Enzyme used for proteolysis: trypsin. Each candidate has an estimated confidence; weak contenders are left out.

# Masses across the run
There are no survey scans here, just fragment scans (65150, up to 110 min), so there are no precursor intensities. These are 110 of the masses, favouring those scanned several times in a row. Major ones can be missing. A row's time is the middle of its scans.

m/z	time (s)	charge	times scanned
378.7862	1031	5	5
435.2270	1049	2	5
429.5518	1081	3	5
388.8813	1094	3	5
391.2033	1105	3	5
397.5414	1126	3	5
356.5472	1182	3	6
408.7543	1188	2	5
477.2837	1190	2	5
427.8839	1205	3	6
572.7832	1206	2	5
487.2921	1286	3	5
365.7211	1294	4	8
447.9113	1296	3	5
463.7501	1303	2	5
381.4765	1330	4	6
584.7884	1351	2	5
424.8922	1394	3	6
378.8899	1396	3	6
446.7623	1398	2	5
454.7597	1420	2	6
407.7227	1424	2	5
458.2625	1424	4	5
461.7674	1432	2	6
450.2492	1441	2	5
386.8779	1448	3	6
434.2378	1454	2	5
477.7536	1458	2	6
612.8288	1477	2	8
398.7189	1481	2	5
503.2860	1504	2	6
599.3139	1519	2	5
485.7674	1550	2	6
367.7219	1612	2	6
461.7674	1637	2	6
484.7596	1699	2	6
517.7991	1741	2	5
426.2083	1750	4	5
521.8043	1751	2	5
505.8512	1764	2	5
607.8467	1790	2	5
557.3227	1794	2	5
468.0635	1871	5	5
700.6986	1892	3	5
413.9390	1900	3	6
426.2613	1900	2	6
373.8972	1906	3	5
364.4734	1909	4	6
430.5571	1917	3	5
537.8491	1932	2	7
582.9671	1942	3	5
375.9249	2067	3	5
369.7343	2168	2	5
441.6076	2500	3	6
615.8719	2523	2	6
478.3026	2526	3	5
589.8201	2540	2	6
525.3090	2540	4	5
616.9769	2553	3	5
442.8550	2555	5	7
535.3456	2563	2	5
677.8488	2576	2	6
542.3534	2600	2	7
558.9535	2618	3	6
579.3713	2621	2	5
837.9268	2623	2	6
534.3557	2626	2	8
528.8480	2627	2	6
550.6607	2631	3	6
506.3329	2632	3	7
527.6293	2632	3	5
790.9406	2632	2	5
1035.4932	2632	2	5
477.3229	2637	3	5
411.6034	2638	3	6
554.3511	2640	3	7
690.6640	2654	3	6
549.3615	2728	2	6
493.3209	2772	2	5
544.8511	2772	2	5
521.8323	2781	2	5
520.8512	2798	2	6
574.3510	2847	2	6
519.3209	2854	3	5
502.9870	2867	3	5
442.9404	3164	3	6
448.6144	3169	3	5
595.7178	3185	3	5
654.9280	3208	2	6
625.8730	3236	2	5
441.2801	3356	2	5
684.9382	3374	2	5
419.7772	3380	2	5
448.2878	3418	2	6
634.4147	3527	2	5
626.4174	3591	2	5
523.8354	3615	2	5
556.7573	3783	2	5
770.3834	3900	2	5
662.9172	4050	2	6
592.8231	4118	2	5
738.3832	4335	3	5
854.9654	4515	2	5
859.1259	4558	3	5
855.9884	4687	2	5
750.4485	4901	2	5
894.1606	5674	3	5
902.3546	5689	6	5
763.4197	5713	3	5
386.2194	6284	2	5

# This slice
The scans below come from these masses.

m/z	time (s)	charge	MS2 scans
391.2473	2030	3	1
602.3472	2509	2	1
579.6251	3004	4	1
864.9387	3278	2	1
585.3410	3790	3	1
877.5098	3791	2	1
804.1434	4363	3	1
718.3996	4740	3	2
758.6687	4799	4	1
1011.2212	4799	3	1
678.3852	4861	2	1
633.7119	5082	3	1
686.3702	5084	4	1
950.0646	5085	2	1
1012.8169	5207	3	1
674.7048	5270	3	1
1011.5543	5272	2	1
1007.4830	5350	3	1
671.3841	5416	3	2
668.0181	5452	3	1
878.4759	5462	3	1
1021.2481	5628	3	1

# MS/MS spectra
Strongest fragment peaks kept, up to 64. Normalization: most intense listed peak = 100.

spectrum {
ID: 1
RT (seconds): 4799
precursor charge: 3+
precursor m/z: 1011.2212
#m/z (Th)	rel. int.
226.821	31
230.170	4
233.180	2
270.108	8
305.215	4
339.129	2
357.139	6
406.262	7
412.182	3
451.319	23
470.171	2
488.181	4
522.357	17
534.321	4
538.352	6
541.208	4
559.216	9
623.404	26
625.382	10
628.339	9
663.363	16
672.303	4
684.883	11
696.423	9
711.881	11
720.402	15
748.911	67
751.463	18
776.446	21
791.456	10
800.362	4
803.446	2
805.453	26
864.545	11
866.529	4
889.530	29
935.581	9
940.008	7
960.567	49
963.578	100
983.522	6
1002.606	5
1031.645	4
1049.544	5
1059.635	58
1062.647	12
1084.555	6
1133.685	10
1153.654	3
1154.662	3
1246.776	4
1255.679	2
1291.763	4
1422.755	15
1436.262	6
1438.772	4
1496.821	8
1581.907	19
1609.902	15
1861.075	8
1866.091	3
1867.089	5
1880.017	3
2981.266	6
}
Peptide call: [+304.2071]-TGRPTYQFLAGIPGDSMAIQTAK[+304.2071]
Reliability: 0.99
Other possibilities: none
Fragment ions: 451.319 y1, 522.357 y2, 623.404 y3, 751.463 y4, 864.545 y5, 935.581 y6, 1153.654 y8, 663.363 y10^2+, 1422.755 y11, 711.881 y11^2+, 406.262 b1, 1255.679 b8, 628.339 b8^2+, 684.883 b9^2+, 720.402 b10^2+, 1496.821 b11, 748.911 b11^2+, 1609.902 b12, 805.453 b12^2+, 940.008 b15^2+, 983.522 b16^2+, 1084.555 b18^2+, 1581.907 a12, 270.108 internal PGD, 357.139 internal PGDS, 488.181 internal PGDSM, 559.216 internal PGDSMA, 305.215 whole tag, 1154.662 y8 13C
Probable co-eluting peptide: [+304.2071]-TGAELLAVPGIASSK[+304.2071] (2+), giving 534.321 b3, 538.352 y2, 625.382 y3, 696.423 y4, 776.446 b5, 866.529 y6, 889.530 b6, 960.567 b7, 963.578 y7, 1059.635 b8, 1062.647 y8, 1133.685 y9, 1246.776 y10

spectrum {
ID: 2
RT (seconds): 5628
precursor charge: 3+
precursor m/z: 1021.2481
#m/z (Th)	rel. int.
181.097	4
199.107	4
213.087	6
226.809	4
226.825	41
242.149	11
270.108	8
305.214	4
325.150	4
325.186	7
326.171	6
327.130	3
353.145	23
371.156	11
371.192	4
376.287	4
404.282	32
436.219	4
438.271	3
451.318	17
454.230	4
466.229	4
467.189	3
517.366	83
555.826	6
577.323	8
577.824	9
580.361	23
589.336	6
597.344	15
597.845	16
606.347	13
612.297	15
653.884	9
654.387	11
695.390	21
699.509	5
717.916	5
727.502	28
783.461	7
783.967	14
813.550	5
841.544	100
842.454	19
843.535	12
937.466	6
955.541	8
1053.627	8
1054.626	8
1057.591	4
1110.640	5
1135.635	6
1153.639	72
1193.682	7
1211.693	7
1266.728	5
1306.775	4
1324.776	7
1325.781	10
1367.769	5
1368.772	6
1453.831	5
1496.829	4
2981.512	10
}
Peptide call: [+304.2071]-VIPLNPDGTLQLETLPTLFDEK[+304.2071]
Reliability: 0.99
Other possibilities: none
Fragment ions: 451.318 y1, 580.361 y2, 695.390 y3, 842.454 y4, 955.541 y5, 1153.639 y7, 577.323 y7^2+, 1266.728 y8, 1367.769 y9, 404.282 b1, 517.366 b2, 727.502 b4, 841.544 b5, 1053.627 b7, 1110.640 b8, 1211.693 b9, 1324.776 b10, 1135.635 y7-18, 1193.682 b9-18, 1306.775 b10-18, 376.287 a1, 699.509 a4, 813.550 a5, 181.097 internal PT-18, 199.107 internal PT, 213.087 internal PD, 242.149 internal LQ, 270.108 internal PDG, 325.186 internal PLN, 327.130 internal NPD, 371.156 internal PDGT, 371.192 internal QLE, 438.271 internal IPLN, 612.297 internal PDGTLQ, 305.214 whole tag, 577.824 y7^2+ 13C, 1054.626 b7 13C, 1325.781 b10 13C, 1368.772 y9 13C

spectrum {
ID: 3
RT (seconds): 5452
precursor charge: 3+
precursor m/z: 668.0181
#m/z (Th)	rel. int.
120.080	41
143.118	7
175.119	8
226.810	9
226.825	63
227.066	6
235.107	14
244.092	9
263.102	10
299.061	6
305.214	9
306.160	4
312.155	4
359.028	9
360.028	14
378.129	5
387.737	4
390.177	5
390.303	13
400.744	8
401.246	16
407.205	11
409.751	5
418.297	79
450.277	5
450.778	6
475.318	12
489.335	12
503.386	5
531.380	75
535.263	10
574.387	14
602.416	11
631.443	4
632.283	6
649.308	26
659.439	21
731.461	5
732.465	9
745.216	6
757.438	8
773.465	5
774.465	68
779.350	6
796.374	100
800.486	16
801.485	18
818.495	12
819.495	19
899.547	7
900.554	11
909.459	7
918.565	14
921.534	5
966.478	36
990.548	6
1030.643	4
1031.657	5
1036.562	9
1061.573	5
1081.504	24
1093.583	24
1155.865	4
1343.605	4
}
Peptide call: [+304.2071]-LIQDFDGIFNQTMR
Reliability: 0.99
Other possibilities: none
Fragment ions: 175.119 y1, 306.160 y2, 407.205 y3, 535.263 y4, 649.308 y5, 796.374 y6, 909.459 y7, 966.478 y8, 1081.504 y9, 1343.605 y11, 418.297 b1, 531.380 b2, 659.439 b3, 774.465 b4, 921.534 b5, 1036.562 b6, 1093.583 b7, 390.177 y3-17, 632.283 y5-17, 779.350 y6-17, 757.438 b4-17, 390.303 a1, 503.386 a2, 631.443 a3, 235.107 internal DF-28, 244.092 internal QD, 263.102 internal DF, 378.129 internal DFD, 120.080 Imm-F, 305.214 whole tag

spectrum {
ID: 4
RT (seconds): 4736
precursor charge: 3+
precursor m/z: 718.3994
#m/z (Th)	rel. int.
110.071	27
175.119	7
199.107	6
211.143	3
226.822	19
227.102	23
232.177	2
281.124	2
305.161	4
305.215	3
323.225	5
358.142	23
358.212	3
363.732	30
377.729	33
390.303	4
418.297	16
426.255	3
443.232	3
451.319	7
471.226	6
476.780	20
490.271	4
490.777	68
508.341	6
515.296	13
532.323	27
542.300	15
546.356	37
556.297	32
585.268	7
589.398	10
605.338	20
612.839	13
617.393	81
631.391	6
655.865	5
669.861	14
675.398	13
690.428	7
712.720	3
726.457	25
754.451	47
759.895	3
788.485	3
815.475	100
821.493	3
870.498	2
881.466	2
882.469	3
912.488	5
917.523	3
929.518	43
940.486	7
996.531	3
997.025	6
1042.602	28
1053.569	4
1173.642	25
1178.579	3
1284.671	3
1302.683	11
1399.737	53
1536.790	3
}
Peptide call: [+304.2071]-LQAHPEMLNPSVPLFR
Reliability: 0.99
Other possibilities: none
Fragment ions: 175.119 y1, 532.323 y4, 631.391 y5, 815.475 y7, 929.518 y8, 1042.602 y9, 1173.642 y10, 1302.683 y11, 1399.737 y12, 1536.790 y13, 418.297 b1, 546.356 b2, 617.393 b3, 754.451 b4, 377.729 b4^2+, 426.255 b5^2+, 490.777 b6^2+, 556.297 b7^2+, 612.839 b8^2+, 669.861 b9^2+, 305.161 y2-17, 515.296 y4-17, 912.488 y8-17, 1284.671 y11-18, 759.895 y13-18^2+, 390.303 a1, 589.398 a3, 726.457 a4, 712.720 precursor-17^3+, 199.107 internal PE-28, 211.143 internal PL, 227.102 internal PE, 358.142 internal PEM, 358.212 internal PLF, 471.226 internal PEML, 585.268 internal PEMLN, 110.071 Imm-H, 305.215 whole tag

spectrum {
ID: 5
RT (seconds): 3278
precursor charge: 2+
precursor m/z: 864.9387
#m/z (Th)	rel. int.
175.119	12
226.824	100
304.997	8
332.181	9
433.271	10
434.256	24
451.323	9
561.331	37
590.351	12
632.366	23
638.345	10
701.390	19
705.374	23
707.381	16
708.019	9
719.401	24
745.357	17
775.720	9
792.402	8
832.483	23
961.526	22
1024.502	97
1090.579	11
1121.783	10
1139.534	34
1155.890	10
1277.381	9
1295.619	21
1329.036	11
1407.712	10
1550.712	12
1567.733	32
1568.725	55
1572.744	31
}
Peptide call: [+304.2071]-EGVN[+0.9840]STESGLQFR
Reliability: 0.99
Other possibilities: none
Fragment ions: 175.119 y1, 707.381 y6, 1024.502 y9, 1139.534 y10, 1295.619 y12, 434.256 b1, 590.351 b3, 705.374 b4, 792.402 b5, 1407.712 b11

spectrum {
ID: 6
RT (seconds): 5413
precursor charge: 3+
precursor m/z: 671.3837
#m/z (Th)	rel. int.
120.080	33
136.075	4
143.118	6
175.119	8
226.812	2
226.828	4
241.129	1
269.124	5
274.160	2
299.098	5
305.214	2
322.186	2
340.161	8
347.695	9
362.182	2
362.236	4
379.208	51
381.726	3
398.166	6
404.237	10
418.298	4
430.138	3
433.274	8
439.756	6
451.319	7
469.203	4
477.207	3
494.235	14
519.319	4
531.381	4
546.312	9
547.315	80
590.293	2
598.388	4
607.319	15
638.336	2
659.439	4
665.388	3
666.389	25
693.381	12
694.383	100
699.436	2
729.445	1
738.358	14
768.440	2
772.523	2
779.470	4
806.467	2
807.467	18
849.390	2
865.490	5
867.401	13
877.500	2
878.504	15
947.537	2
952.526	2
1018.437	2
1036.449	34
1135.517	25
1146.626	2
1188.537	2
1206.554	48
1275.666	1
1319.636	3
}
Peptide call: unidentified

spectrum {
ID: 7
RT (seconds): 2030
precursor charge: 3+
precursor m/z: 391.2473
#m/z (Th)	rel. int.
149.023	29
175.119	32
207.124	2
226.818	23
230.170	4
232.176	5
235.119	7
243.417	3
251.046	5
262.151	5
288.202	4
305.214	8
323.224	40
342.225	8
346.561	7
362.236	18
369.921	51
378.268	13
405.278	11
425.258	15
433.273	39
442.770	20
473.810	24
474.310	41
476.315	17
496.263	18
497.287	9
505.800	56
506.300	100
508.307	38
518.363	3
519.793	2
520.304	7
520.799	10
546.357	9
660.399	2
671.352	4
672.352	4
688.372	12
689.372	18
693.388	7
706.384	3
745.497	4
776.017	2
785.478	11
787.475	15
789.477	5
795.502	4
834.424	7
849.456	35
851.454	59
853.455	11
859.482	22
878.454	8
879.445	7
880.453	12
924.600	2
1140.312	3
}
Peptide call: unidentified

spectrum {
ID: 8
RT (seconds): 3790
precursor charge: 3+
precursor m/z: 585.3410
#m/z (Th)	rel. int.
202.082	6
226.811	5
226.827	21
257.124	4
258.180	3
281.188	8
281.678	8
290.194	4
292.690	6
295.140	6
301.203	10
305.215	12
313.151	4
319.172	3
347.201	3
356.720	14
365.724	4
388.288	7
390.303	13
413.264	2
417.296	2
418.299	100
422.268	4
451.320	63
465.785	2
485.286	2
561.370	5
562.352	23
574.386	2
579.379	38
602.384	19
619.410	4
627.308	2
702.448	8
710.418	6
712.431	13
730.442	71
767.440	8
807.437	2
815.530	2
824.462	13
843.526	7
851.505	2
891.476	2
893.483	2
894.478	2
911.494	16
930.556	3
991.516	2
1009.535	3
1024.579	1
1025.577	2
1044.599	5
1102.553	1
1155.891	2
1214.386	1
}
Peptide call: [+304.2071]-LPSQISGGMQK[+304.2071]
Reliability: 0.99
Other possibilities: none
Fragment ions: 451.320 y1, 579.379 y2, 290.194 y2^2+, 710.418 y3, 767.440 y4, 824.462 y5, 911.494 y6, 1024.579 y7, 418.299 b1, 602.384 b3, 730.442 b4, 843.526 b5, 930.556 b6, 1044.599 b8, 561.370 y2-18, 562.352 y2-17, 281.678 y2-17^2+, 347.201 y3-17^2+, 807.437 y5-17, 893.483 y6-18, 712.431 b4-18, 390.303 a1, 574.386 a3, 702.448 a4, 815.530 a5, 202.082 internal SGG, 295.140 internal PSQ-18, 313.151 internal PSQ, 305.215 whole tag, 894.478 y6-18 13C, 1025.577 y7 13C

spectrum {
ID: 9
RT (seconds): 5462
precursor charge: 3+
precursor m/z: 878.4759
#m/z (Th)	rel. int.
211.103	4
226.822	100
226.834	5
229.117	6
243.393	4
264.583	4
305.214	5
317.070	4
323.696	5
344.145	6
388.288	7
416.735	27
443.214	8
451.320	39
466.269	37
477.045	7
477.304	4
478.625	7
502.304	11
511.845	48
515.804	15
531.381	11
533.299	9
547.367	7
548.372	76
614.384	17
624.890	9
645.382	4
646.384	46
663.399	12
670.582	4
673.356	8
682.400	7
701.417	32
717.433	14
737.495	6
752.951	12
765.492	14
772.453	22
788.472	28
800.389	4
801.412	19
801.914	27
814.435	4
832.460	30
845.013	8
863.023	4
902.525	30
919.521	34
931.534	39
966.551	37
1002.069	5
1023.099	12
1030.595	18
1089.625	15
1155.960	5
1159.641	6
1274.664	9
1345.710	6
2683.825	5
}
Peptide call: [+304.2071]-NNIWVVEDAAQGIFASYK[+304.2071]
Reliability: 0.99
Other possibilities: none
Fragment ions: 451.320 y1, 614.384 y2, 701.417 y3, 772.453 y4, 919.521 y5, 1089.625 y7, 533.299 b2, 646.384 b3, 832.460 b4, 931.534 b5, 1030.595 b6, 1159.641 b7, 1274.664 b8, 1345.710 b9, 344.145 internal VED, 443.214 internal VVED, 305.214 whole tag

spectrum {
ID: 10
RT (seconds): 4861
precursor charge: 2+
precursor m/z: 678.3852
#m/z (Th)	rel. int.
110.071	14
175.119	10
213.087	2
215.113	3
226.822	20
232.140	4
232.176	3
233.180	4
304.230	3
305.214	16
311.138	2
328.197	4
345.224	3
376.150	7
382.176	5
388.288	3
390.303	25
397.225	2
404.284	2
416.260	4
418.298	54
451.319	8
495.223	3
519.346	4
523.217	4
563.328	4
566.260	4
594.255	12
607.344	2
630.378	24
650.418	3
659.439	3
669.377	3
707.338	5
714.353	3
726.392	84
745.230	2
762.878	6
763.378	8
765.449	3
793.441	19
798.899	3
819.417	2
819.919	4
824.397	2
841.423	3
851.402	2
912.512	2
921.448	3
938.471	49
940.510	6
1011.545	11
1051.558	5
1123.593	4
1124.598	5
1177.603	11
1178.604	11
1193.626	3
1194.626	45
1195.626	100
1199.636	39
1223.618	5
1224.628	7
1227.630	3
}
Peptide call: [+304.2071]-LPDYFAIGR
Reliability: 0.99
Other possibilities: none
Fragment ions: 175.119 y1, 232.140 y2, 345.224 y3, 416.260 y4, 563.328 y5, 726.392 y6, 841.423 y7, 938.471 y8, 418.298 b1, 630.378 b3, 793.441 b4, 940.510 b5, 1011.545 b6, 215.113 y2-17, 328.197 y3-17, 824.397 y7-17, 921.448 y8-17, 390.303 a1, 765.449 a4, 912.512 a5, 669.377 precursor-18^2+, 213.087 internal PD, 311.138 internal YF, 376.150 internal PDY, 382.176 internal YFA, 523.217 internal PDYF, 594.255 internal PDYFA, 707.338 internal PDYFAI, 305.214 whole tag

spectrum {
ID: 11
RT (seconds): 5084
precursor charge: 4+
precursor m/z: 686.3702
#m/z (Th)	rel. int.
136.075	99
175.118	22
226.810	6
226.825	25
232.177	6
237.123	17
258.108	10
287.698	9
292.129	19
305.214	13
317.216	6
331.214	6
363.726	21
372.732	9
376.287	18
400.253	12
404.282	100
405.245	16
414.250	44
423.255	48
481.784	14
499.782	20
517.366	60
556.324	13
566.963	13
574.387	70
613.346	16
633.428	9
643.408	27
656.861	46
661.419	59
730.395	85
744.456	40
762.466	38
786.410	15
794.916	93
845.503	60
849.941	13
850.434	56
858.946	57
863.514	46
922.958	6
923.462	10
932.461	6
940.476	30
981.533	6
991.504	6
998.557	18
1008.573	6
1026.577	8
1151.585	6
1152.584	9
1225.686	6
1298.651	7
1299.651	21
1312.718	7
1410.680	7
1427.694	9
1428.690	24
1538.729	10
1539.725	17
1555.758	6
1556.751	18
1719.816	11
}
Peptide call: [+304.2071]-VIGSTTYQEFSNIFEK[+304.2071]DR
Reliability: 0.99
Other possibilities: none
Fragment ions: 175.118 y1, 998.557 y5, 499.782 y5^2+, 556.324 y6^2+, 1225.686 y7, 613.346 y7^2+, 1312.718 y8, 656.861 y8^2+, 730.395 y9^2+, 794.916 y10^2+, 858.946 y11^2+, 940.476 y12^2+, 404.282 b1, 517.366 b2, 574.387 b3, 661.419 b4, 762.466 b5, 863.514 b6, 1026.577 b7, 981.533 y5-17, 786.410 y10-17^2+, 849.941 y11-18^2+, 850.434 y11-17^2+, 643.408 b4-18, 744.456 b5-18, 845.503 b6-18, 1008.573 b7-18, 376.287 a1, 633.428 a4, 258.108 internal QE, 292.129 internal YQ, 136.075 Imm-Y, 305.214 whole tag

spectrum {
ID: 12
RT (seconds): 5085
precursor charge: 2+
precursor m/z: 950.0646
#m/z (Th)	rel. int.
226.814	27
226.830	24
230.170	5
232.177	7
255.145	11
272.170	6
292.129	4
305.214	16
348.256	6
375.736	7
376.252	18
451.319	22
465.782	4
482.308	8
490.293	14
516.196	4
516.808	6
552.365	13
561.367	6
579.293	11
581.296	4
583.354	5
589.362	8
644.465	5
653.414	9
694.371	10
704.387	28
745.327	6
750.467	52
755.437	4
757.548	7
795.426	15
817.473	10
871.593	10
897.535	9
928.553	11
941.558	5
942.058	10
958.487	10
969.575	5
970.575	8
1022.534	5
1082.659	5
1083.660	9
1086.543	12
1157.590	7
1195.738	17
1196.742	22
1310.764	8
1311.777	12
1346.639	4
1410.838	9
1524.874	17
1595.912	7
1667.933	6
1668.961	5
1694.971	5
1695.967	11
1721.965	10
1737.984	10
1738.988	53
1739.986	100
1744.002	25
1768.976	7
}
Peptide call: [+304.2071]-ANVDILTLTATPIPR
Reliability: 0.99
Other possibilities: none
Fragment ions: 272.170 y2, 482.308 y4, 583.354 y5, 755.437 y7, 969.575 y9, 1082.659 y10, 1195.738 y11, 1310.764 y12, 376.252 b1, 490.293 b2, 589.362 b3, 704.387 b4, 817.473 b5, 255.145 y2-17, 348.256 a1, 561.367 a3, 941.558 precursor-17^2+, 305.214 whole tag, 942.058 precursor-17^2+ 13C, 1196.742 y11 13C, 1311.777 y12 13C

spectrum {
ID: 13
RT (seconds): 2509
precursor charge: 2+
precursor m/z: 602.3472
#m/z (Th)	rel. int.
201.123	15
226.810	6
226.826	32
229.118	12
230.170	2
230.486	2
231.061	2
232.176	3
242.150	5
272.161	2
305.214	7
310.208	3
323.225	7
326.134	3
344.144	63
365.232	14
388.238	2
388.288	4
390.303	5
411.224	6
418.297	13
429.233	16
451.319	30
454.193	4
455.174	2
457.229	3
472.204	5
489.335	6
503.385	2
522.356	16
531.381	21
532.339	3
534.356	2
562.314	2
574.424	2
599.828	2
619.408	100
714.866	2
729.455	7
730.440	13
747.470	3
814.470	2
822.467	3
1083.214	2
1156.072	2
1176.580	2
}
Peptide call: LDDIQPAK[+304.2071]
Reliability: 0.99
Other possibilities: none
Fragment ions: 451.319 y1, 522.356 y2, 619.408 y3, 747.470 y4, 229.118 b2, 344.144 b3, 457.229 b4, 729.455 y4-18, 730.440 y4-17, 326.134 b3-18, 201.123 a2, 429.233 a4, 231.061 internal DD, 242.150 internal IQ, 472.204 internal DDIQ, 305.214 whole tag

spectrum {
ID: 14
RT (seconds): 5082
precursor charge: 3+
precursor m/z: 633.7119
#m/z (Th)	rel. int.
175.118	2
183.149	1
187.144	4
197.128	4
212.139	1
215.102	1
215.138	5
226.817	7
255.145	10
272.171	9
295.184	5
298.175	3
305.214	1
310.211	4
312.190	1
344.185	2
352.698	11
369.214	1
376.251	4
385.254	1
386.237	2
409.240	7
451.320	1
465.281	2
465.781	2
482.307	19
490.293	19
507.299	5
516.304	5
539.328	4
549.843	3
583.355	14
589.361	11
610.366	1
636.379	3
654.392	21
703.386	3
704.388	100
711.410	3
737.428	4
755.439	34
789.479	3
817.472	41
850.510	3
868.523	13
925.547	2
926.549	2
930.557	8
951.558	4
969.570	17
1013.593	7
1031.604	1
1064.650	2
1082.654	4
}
Same neutral mass as scan 12, in a different charge state and at about the same time. The peaks in common include that scan's b4, b5, y2, y4, y5, y7, y9 and y10.
Peptide call: [+304.2071]-ANVDILTLTATPIPR
Reliability: 0.99
Other possibilities: none
Fragment ions: 175.118 y1, 272.171 y2, 385.254 y3, 482.307 y4, 583.355 y5, 654.392 y6, 755.439 y7, 868.523 y8, 969.570 y9, 1082.654 y10, 376.251 b1, 490.293 b2, 589.361 b3, 704.388 b4, 817.472 b5, 930.557 b6, 1031.604 b7, 255.145 y2-17, 465.281 y4-17, 636.379 y6-18, 737.428 y7-18, 369.214 y7-18^2+, 850.510 y8-18, 951.558 y9-18, 1064.650 y10-18, 1013.593 b7-18, 789.479 a5, 187.144 internal LT-28, 197.128 internal LT-18, 215.102 internal VD, 215.138 internal LT, 312.190 internal TPI, 305.214 whole tag

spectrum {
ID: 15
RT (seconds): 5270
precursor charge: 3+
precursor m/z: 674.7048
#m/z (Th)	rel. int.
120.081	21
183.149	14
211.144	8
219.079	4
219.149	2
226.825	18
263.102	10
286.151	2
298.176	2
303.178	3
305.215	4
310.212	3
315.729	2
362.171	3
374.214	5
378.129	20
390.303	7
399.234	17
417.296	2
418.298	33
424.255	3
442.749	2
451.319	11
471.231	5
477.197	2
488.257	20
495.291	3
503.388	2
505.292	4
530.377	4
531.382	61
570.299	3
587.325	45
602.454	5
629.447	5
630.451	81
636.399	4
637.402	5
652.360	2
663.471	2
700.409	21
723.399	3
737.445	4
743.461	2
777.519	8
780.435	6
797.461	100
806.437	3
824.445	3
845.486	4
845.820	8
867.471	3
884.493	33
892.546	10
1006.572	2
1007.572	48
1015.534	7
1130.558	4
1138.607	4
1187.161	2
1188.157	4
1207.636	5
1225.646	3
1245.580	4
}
Peptide call: [+304.2071]-ILVFDDMSPIVNAQR
Reliability: 0.99
Other possibilities: none
Fragment ions: 303.178 y2, 374.214 y3, 488.257 y4, 587.325 y5, 700.409 y6, 797.461 y7, 399.234 y7^2+, 884.493 y8, 442.749 y8^2+, 1015.534 y9, 1130.558 y10, 1245.580 y11, 418.298 b1, 531.382 b2, 630.451 b3, 777.519 b4, 892.546 b5, 1007.572 b6, 1138.607 b7, 1225.646 b8, 286.151 y2-17, 471.231 y4-17, 570.299 y5-17, 780.435 y7-17, 867.471 y8-17, 1207.636 b8-18, 390.303 a1, 503.388 a2, 602.454 a3, 183.149 internal PI-28, 211.144 internal PI, 219.079 internal MS, 263.102 internal FD, 298.176 internal SPI, 310.212 internal PIV, 362.171 internal VFD, 378.129 internal FDD, 424.255 internal PIVN, 477.197 internal VFDD, 495.291 internal PIVNA, 120.081 Imm-F, 305.215 whole tag

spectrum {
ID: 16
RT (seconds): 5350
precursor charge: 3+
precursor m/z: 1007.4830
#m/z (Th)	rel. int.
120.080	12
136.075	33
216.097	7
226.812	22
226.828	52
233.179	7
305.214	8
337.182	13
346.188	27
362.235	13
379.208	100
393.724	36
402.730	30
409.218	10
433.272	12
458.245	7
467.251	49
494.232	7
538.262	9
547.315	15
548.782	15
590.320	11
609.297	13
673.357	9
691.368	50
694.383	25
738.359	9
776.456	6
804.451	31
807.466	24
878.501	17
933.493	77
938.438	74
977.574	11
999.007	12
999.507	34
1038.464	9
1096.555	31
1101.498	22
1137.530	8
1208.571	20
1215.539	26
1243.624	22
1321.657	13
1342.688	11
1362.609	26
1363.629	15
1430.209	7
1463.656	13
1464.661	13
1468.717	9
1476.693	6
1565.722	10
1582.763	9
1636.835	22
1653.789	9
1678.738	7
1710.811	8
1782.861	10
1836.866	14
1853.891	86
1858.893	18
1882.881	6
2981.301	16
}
Peptide call: [+304.2071]-GGGNTIEYFVNTTFNYPTMAEAYR
Reliability: 0.99
Other possibilities: none
Fragment ions: 409.218 y3, 538.262 y4, 609.297 y5, 938.438 y8, 1101.498 y9, 1215.539 y10, 1362.609 y11, 1463.656 y12, 1678.738 y14, 362.235 b1, 590.320 b4, 691.368 b5, 804.451 b6, 933.493 b7, 1096.555 b8, 1243.624 b9, 1342.688 b10, 673.357 b5-18, 776.456 a6, 120.080 Imm-F, 136.075 Imm-Y, 305.214 whole tag, 1464.661 y12 13C

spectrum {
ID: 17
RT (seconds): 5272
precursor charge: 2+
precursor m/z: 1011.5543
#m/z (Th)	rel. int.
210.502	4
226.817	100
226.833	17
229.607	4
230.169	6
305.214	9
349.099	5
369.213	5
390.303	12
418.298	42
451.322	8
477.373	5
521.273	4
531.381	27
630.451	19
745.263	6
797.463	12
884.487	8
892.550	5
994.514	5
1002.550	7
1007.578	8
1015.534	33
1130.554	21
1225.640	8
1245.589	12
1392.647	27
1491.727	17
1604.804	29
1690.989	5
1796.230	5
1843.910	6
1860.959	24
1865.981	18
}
The same neutral mass as scan 15, at another charge and at about the same time. Recurring here: scan 15's b5, b6, b8, y7, y8, y9, y10 and y11.
Peptide call: [+304.2071]-ILVFDDMSPIVNAQR
Reliability: 0.99
Other possibilities: none
Fragment ions: 797.463 y7, 884.487 y8, 1015.534 y9, 1130.554 y10, 1245.589 y11, 1392.647 y12, 1491.727 y13, 1604.804 y14, 418.298 b1, 531.381 b2, 630.451 b3, 892.550 b5, 1007.578 b6, 1225.640 b8, 390.303 a1, 1002.550 precursor-18^2+, 305.214 whole tag

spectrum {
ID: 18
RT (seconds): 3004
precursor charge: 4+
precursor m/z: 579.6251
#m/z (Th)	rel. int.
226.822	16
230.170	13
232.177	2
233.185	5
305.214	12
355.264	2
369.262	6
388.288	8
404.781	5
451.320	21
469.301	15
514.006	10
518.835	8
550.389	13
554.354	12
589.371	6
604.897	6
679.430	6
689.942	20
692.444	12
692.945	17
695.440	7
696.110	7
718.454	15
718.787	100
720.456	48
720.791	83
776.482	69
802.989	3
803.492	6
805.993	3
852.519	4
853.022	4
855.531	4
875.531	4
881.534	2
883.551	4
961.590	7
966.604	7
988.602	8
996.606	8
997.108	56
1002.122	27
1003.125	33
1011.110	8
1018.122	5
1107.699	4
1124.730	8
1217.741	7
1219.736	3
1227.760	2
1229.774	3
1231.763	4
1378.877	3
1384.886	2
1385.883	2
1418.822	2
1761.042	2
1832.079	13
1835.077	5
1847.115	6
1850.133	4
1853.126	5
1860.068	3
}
Peptide call: [+304.2071]-K[+304.2071]AEVAK[+304.2071]PEVK[+304.2071]
Reliability: 0.99
Other possibilities: none
Fragment ions: 451.320 y1, 550.389 y2, 679.430 y3, 776.482 y4, 604.897 y5^2+, 369.262 b1^2+, 404.781 b2^2+, 469.301 b3^2+, 518.835 b4^2+, 1107.699 b5, 554.354 b5^2+, 514.006 b6^3+, 883.551 b8^2+, 589.371 b8^3+, 305.214 whole tag

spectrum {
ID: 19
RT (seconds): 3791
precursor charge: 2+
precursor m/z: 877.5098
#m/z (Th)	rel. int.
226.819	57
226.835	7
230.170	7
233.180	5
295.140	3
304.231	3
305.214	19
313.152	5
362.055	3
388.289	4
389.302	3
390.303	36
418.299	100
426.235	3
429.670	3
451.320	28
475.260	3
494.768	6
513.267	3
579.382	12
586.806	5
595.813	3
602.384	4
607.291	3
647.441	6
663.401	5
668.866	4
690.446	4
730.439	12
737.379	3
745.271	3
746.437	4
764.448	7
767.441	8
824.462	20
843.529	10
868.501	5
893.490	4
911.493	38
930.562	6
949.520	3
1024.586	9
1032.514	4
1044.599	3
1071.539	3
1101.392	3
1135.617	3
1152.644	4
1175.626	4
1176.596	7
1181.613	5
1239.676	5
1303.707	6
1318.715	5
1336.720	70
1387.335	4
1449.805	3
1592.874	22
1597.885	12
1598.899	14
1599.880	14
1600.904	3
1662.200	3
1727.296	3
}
The same neutral mass as scan 8, at another charge and at about the same time. Recurring here: scan 8's b6, b8, y1, y2, y4, y5, y6 and y7.
Peptide call: [+304.2071]-LPSQISGGMQK[+304.2071]
Reliability: 0.99
Other possibilities: none
Fragment ions: 451.320 y1, 579.382 y2, 767.441 y4, 824.462 y5, 911.493 y6, 1024.586 y7, 1152.644 y8, 1239.676 y9, 1336.720 y10, 668.866 y10^2+, 418.299 b1, 602.384 b3, 730.439 b4, 843.529 b5, 930.562 b6, 1044.599 b8, 1175.626 b9, 1303.707 b10, 893.490 y6-18, 1135.617 y8-17, 1318.715 y10-18, 390.303 a1, 868.501 precursor-18^2+, 295.140 internal PSQ-18, 313.152 internal PSQ, 426.235 internal PSQI, 513.267 internal PSQIS, 305.214 whole tag

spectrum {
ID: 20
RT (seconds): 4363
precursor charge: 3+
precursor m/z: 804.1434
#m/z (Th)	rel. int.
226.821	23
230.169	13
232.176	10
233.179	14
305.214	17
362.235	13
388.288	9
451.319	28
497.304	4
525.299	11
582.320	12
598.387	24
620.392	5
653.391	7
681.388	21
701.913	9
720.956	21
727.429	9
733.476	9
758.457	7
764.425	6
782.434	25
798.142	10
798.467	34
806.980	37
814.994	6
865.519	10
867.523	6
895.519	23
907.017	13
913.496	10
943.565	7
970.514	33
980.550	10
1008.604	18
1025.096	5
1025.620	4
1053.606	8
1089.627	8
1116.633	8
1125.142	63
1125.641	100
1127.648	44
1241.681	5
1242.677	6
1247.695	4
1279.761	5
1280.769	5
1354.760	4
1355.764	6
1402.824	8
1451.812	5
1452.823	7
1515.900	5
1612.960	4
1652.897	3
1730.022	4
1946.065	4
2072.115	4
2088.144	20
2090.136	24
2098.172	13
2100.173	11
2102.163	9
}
Peptide call: [+304.2071]-GYGVTIIK[+304.2071]GDAEFK[+304.2071]
Reliability: 0.99
Other possibilities: none
Fragment ions: 451.319 y1, 598.387 y2, 727.429 y3, 798.467 y4, 913.496 y5, 970.514 y6, 1402.824 y7, 701.913 y7^2+, 1515.900 y8, 758.457 y8^2+, 814.994 y9^2+, 1730.022 y10, 865.519 y10^2+, 943.565 y12^2+, 1025.096 y13^2+, 362.235 b1, 525.299 b2, 582.320 b3, 681.388 b4, 782.434 b5, 895.519 b6, 1008.604 b7, 720.956 b8^2+, 1612.960 b10, 806.980 b10^2+, 907.017 b12^2+, 980.550 b13^2+, 764.425 b5-18, 497.304 a2, 653.391 a4, 867.523 a6, 798.142 precursor-18^3+, 305.214 whole tag

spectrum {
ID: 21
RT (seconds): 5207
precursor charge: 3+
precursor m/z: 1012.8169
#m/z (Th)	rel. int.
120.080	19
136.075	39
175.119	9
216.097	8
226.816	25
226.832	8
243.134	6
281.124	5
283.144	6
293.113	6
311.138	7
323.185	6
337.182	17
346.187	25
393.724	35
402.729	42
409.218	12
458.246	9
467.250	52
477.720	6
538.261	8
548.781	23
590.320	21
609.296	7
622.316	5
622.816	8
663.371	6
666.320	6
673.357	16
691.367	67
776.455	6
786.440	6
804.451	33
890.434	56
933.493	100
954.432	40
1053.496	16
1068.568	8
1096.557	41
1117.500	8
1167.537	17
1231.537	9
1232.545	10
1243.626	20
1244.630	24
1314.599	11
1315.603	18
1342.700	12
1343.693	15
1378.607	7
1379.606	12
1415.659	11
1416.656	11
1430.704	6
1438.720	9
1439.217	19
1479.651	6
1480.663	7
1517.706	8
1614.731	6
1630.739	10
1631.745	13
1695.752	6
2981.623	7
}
Relative to scan 16, this peptide measures about 16.00 Da heavier. Recurring here: scan 16's b6, b7, b8, b9, b10, y3, y4 and y5. Shifted by that mass: that scan's y8 to 954.432, y9 to 1117.500, y10 to 1231.537, y11 to 1378.607, y12 to 1479.651.
Peptide call: [+304.2071]-GGGNTIEYFVNTTFNYPTM[+15.9949]AEAYR
Reliability: 0.99
Other possibilities: none
Fragment ions: 175.119 y1, 409.218 y3, 538.261 y4, 609.296 y5, 954.432 y8, 477.720 y8^2+, 1117.500 y9, 1231.537 y10, 1378.607 y11, 1479.651 y12, 590.320 b4, 691.367 b5, 804.451 b6, 933.493 b7, 1096.557 b8, 1243.626 b9, 1342.700 b10, 890.434 y8-64, 1053.496 y9-64, 1167.537 y10-64, 1314.599 y11-64, 1415.659 y12-64, 1630.739 y14-64, 673.357 b5-18, 786.440 b6-18, 1438.720 b11-18, 663.371 a5, 776.455 a6, 1068.568 a8, 216.097 internal NT, 243.134 internal IE, 283.144 internal YF-28, 293.113 internal EY, 311.138 internal YF, 120.080 Imm-F, 136.075 Imm-Y, 1232.545 y10 13C, 1244.630 b9 13C, 1343.693 b10 13C, 1416.656 y12-64 13C, 1480.663 y12 13C, 1631.745 y14-64 13C

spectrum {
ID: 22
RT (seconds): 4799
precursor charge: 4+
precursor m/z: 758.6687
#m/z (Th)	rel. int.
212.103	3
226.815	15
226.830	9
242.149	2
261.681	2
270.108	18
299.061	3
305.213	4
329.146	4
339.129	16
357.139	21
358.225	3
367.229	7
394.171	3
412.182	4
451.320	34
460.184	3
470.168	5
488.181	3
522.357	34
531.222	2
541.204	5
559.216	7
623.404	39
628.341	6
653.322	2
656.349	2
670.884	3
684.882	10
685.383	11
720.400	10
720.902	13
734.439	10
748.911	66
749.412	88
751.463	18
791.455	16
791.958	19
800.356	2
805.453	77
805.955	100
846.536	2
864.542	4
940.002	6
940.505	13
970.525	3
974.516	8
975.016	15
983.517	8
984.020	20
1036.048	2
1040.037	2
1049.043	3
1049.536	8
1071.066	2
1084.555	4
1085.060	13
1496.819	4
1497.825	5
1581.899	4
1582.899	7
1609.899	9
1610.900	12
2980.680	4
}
The same neutral mass as scan 1, at another charge and at about the same time. The peaks in common include that scan's b15^2+, b16^2+, b18^2+, y1, y2, y3, y4 and y5.
Peptide call: [+304.2071]-TGRPTYQFLAGIPGDSMAIQTAK[+304.2071]
Reliability: 0.99
Other possibilities: none
Fragment ions: 451.320 y1, 522.357 y2, 261.681 y2^2+, 623.404 y3, 751.463 y4, 864.542 y5, 628.341 b8^2+, 684.882 b9^2+, 720.400 b10^2+, 1496.819 b11, 748.911 b11^2+, 1609.899 b12, 805.453 b12^2+, 940.002 b15^2+, 983.517 b16^2+, 1049.043 b17^2+, 1084.555 b18^2+, 734.439 y4-17, 367.229 y4-18^2+, 846.536 y5-18, 974.516 b16-18^2+, 1040.037 b17-18^2+, 1581.899 a12, 242.149 internal IQ, 270.108 internal PGD, 357.139 internal PGDS, 488.181 internal PGDSM, 559.216 internal PGDSMA, 305.213 whole tag, 685.383 b9^2+ 13C, 720.902 b10^2+ 13C, 749.412 b11^2+ 13C, 805.955 b12^2+ 13C, 975.016 b16-18^2+ 13C, 984.020 b16^2+ 13C, 1497.825 b11 13C, 1582.899 a12 13C, 1610.900 b12 13C

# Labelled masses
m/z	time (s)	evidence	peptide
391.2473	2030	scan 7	unknown
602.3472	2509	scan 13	LDDIQPAK[+304.2071]
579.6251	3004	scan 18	[+304.2071]-K[+304.2071]AEVAK[+304.2071]PEVK[+304.2071]
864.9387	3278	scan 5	[+304.2071]-EGVN[+0.9840]STESGLQFR
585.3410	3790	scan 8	[+304.2071]-LPSQISGGMQK[+304.2071]
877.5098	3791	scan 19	[+304.2071]-LPSQISGGMQK[+304.2071]
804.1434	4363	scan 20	[+304.2071]-GYGVTIIK[+304.2071]GDAEFK[+304.2071]
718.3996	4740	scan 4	[+304.2071]-LQAHPEMLNPSVPLFR
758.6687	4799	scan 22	[+304.2071]-TGRPTYQFLAGIPGDSMAIQTAK[+304.2071]
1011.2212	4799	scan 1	[+304.2071]-TGRPTYQFLAGIPGDSMAIQTAK[+304.2071]
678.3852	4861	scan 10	[+304.2071]-LPDYFAIGR
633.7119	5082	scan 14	[+304.2071]-ANVDILTLTATPIPR
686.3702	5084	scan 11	[+304.2071]-VIGSTTYQEFSNIFEK[+304.2071]DR
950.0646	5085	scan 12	[+304.2071]-ANVDILTLTATPIPR
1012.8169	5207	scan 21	[+304.2071]-GGGNTIEYFVNTTFNYPTM[+15.9949]AEAYR
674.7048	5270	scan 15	[+304.2071]-ILVFDDMSPIVNAQR
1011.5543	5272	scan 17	[+304.2071]-ILVFDDMSPIVNAQR
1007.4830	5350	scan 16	[+304.2071]-GGGNTIEYFVNTTFNYPTMAEAYR
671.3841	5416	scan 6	unknown
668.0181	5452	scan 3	[+304.2071]-LIQDFDGIFNQTMR
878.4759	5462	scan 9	[+304.2071]-NNIWVVEDAAQGIFASYK[+304.2071]
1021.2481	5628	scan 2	[+304.2071]-VIPLNPDGTLQLETLPTLFDEK[+304.2071]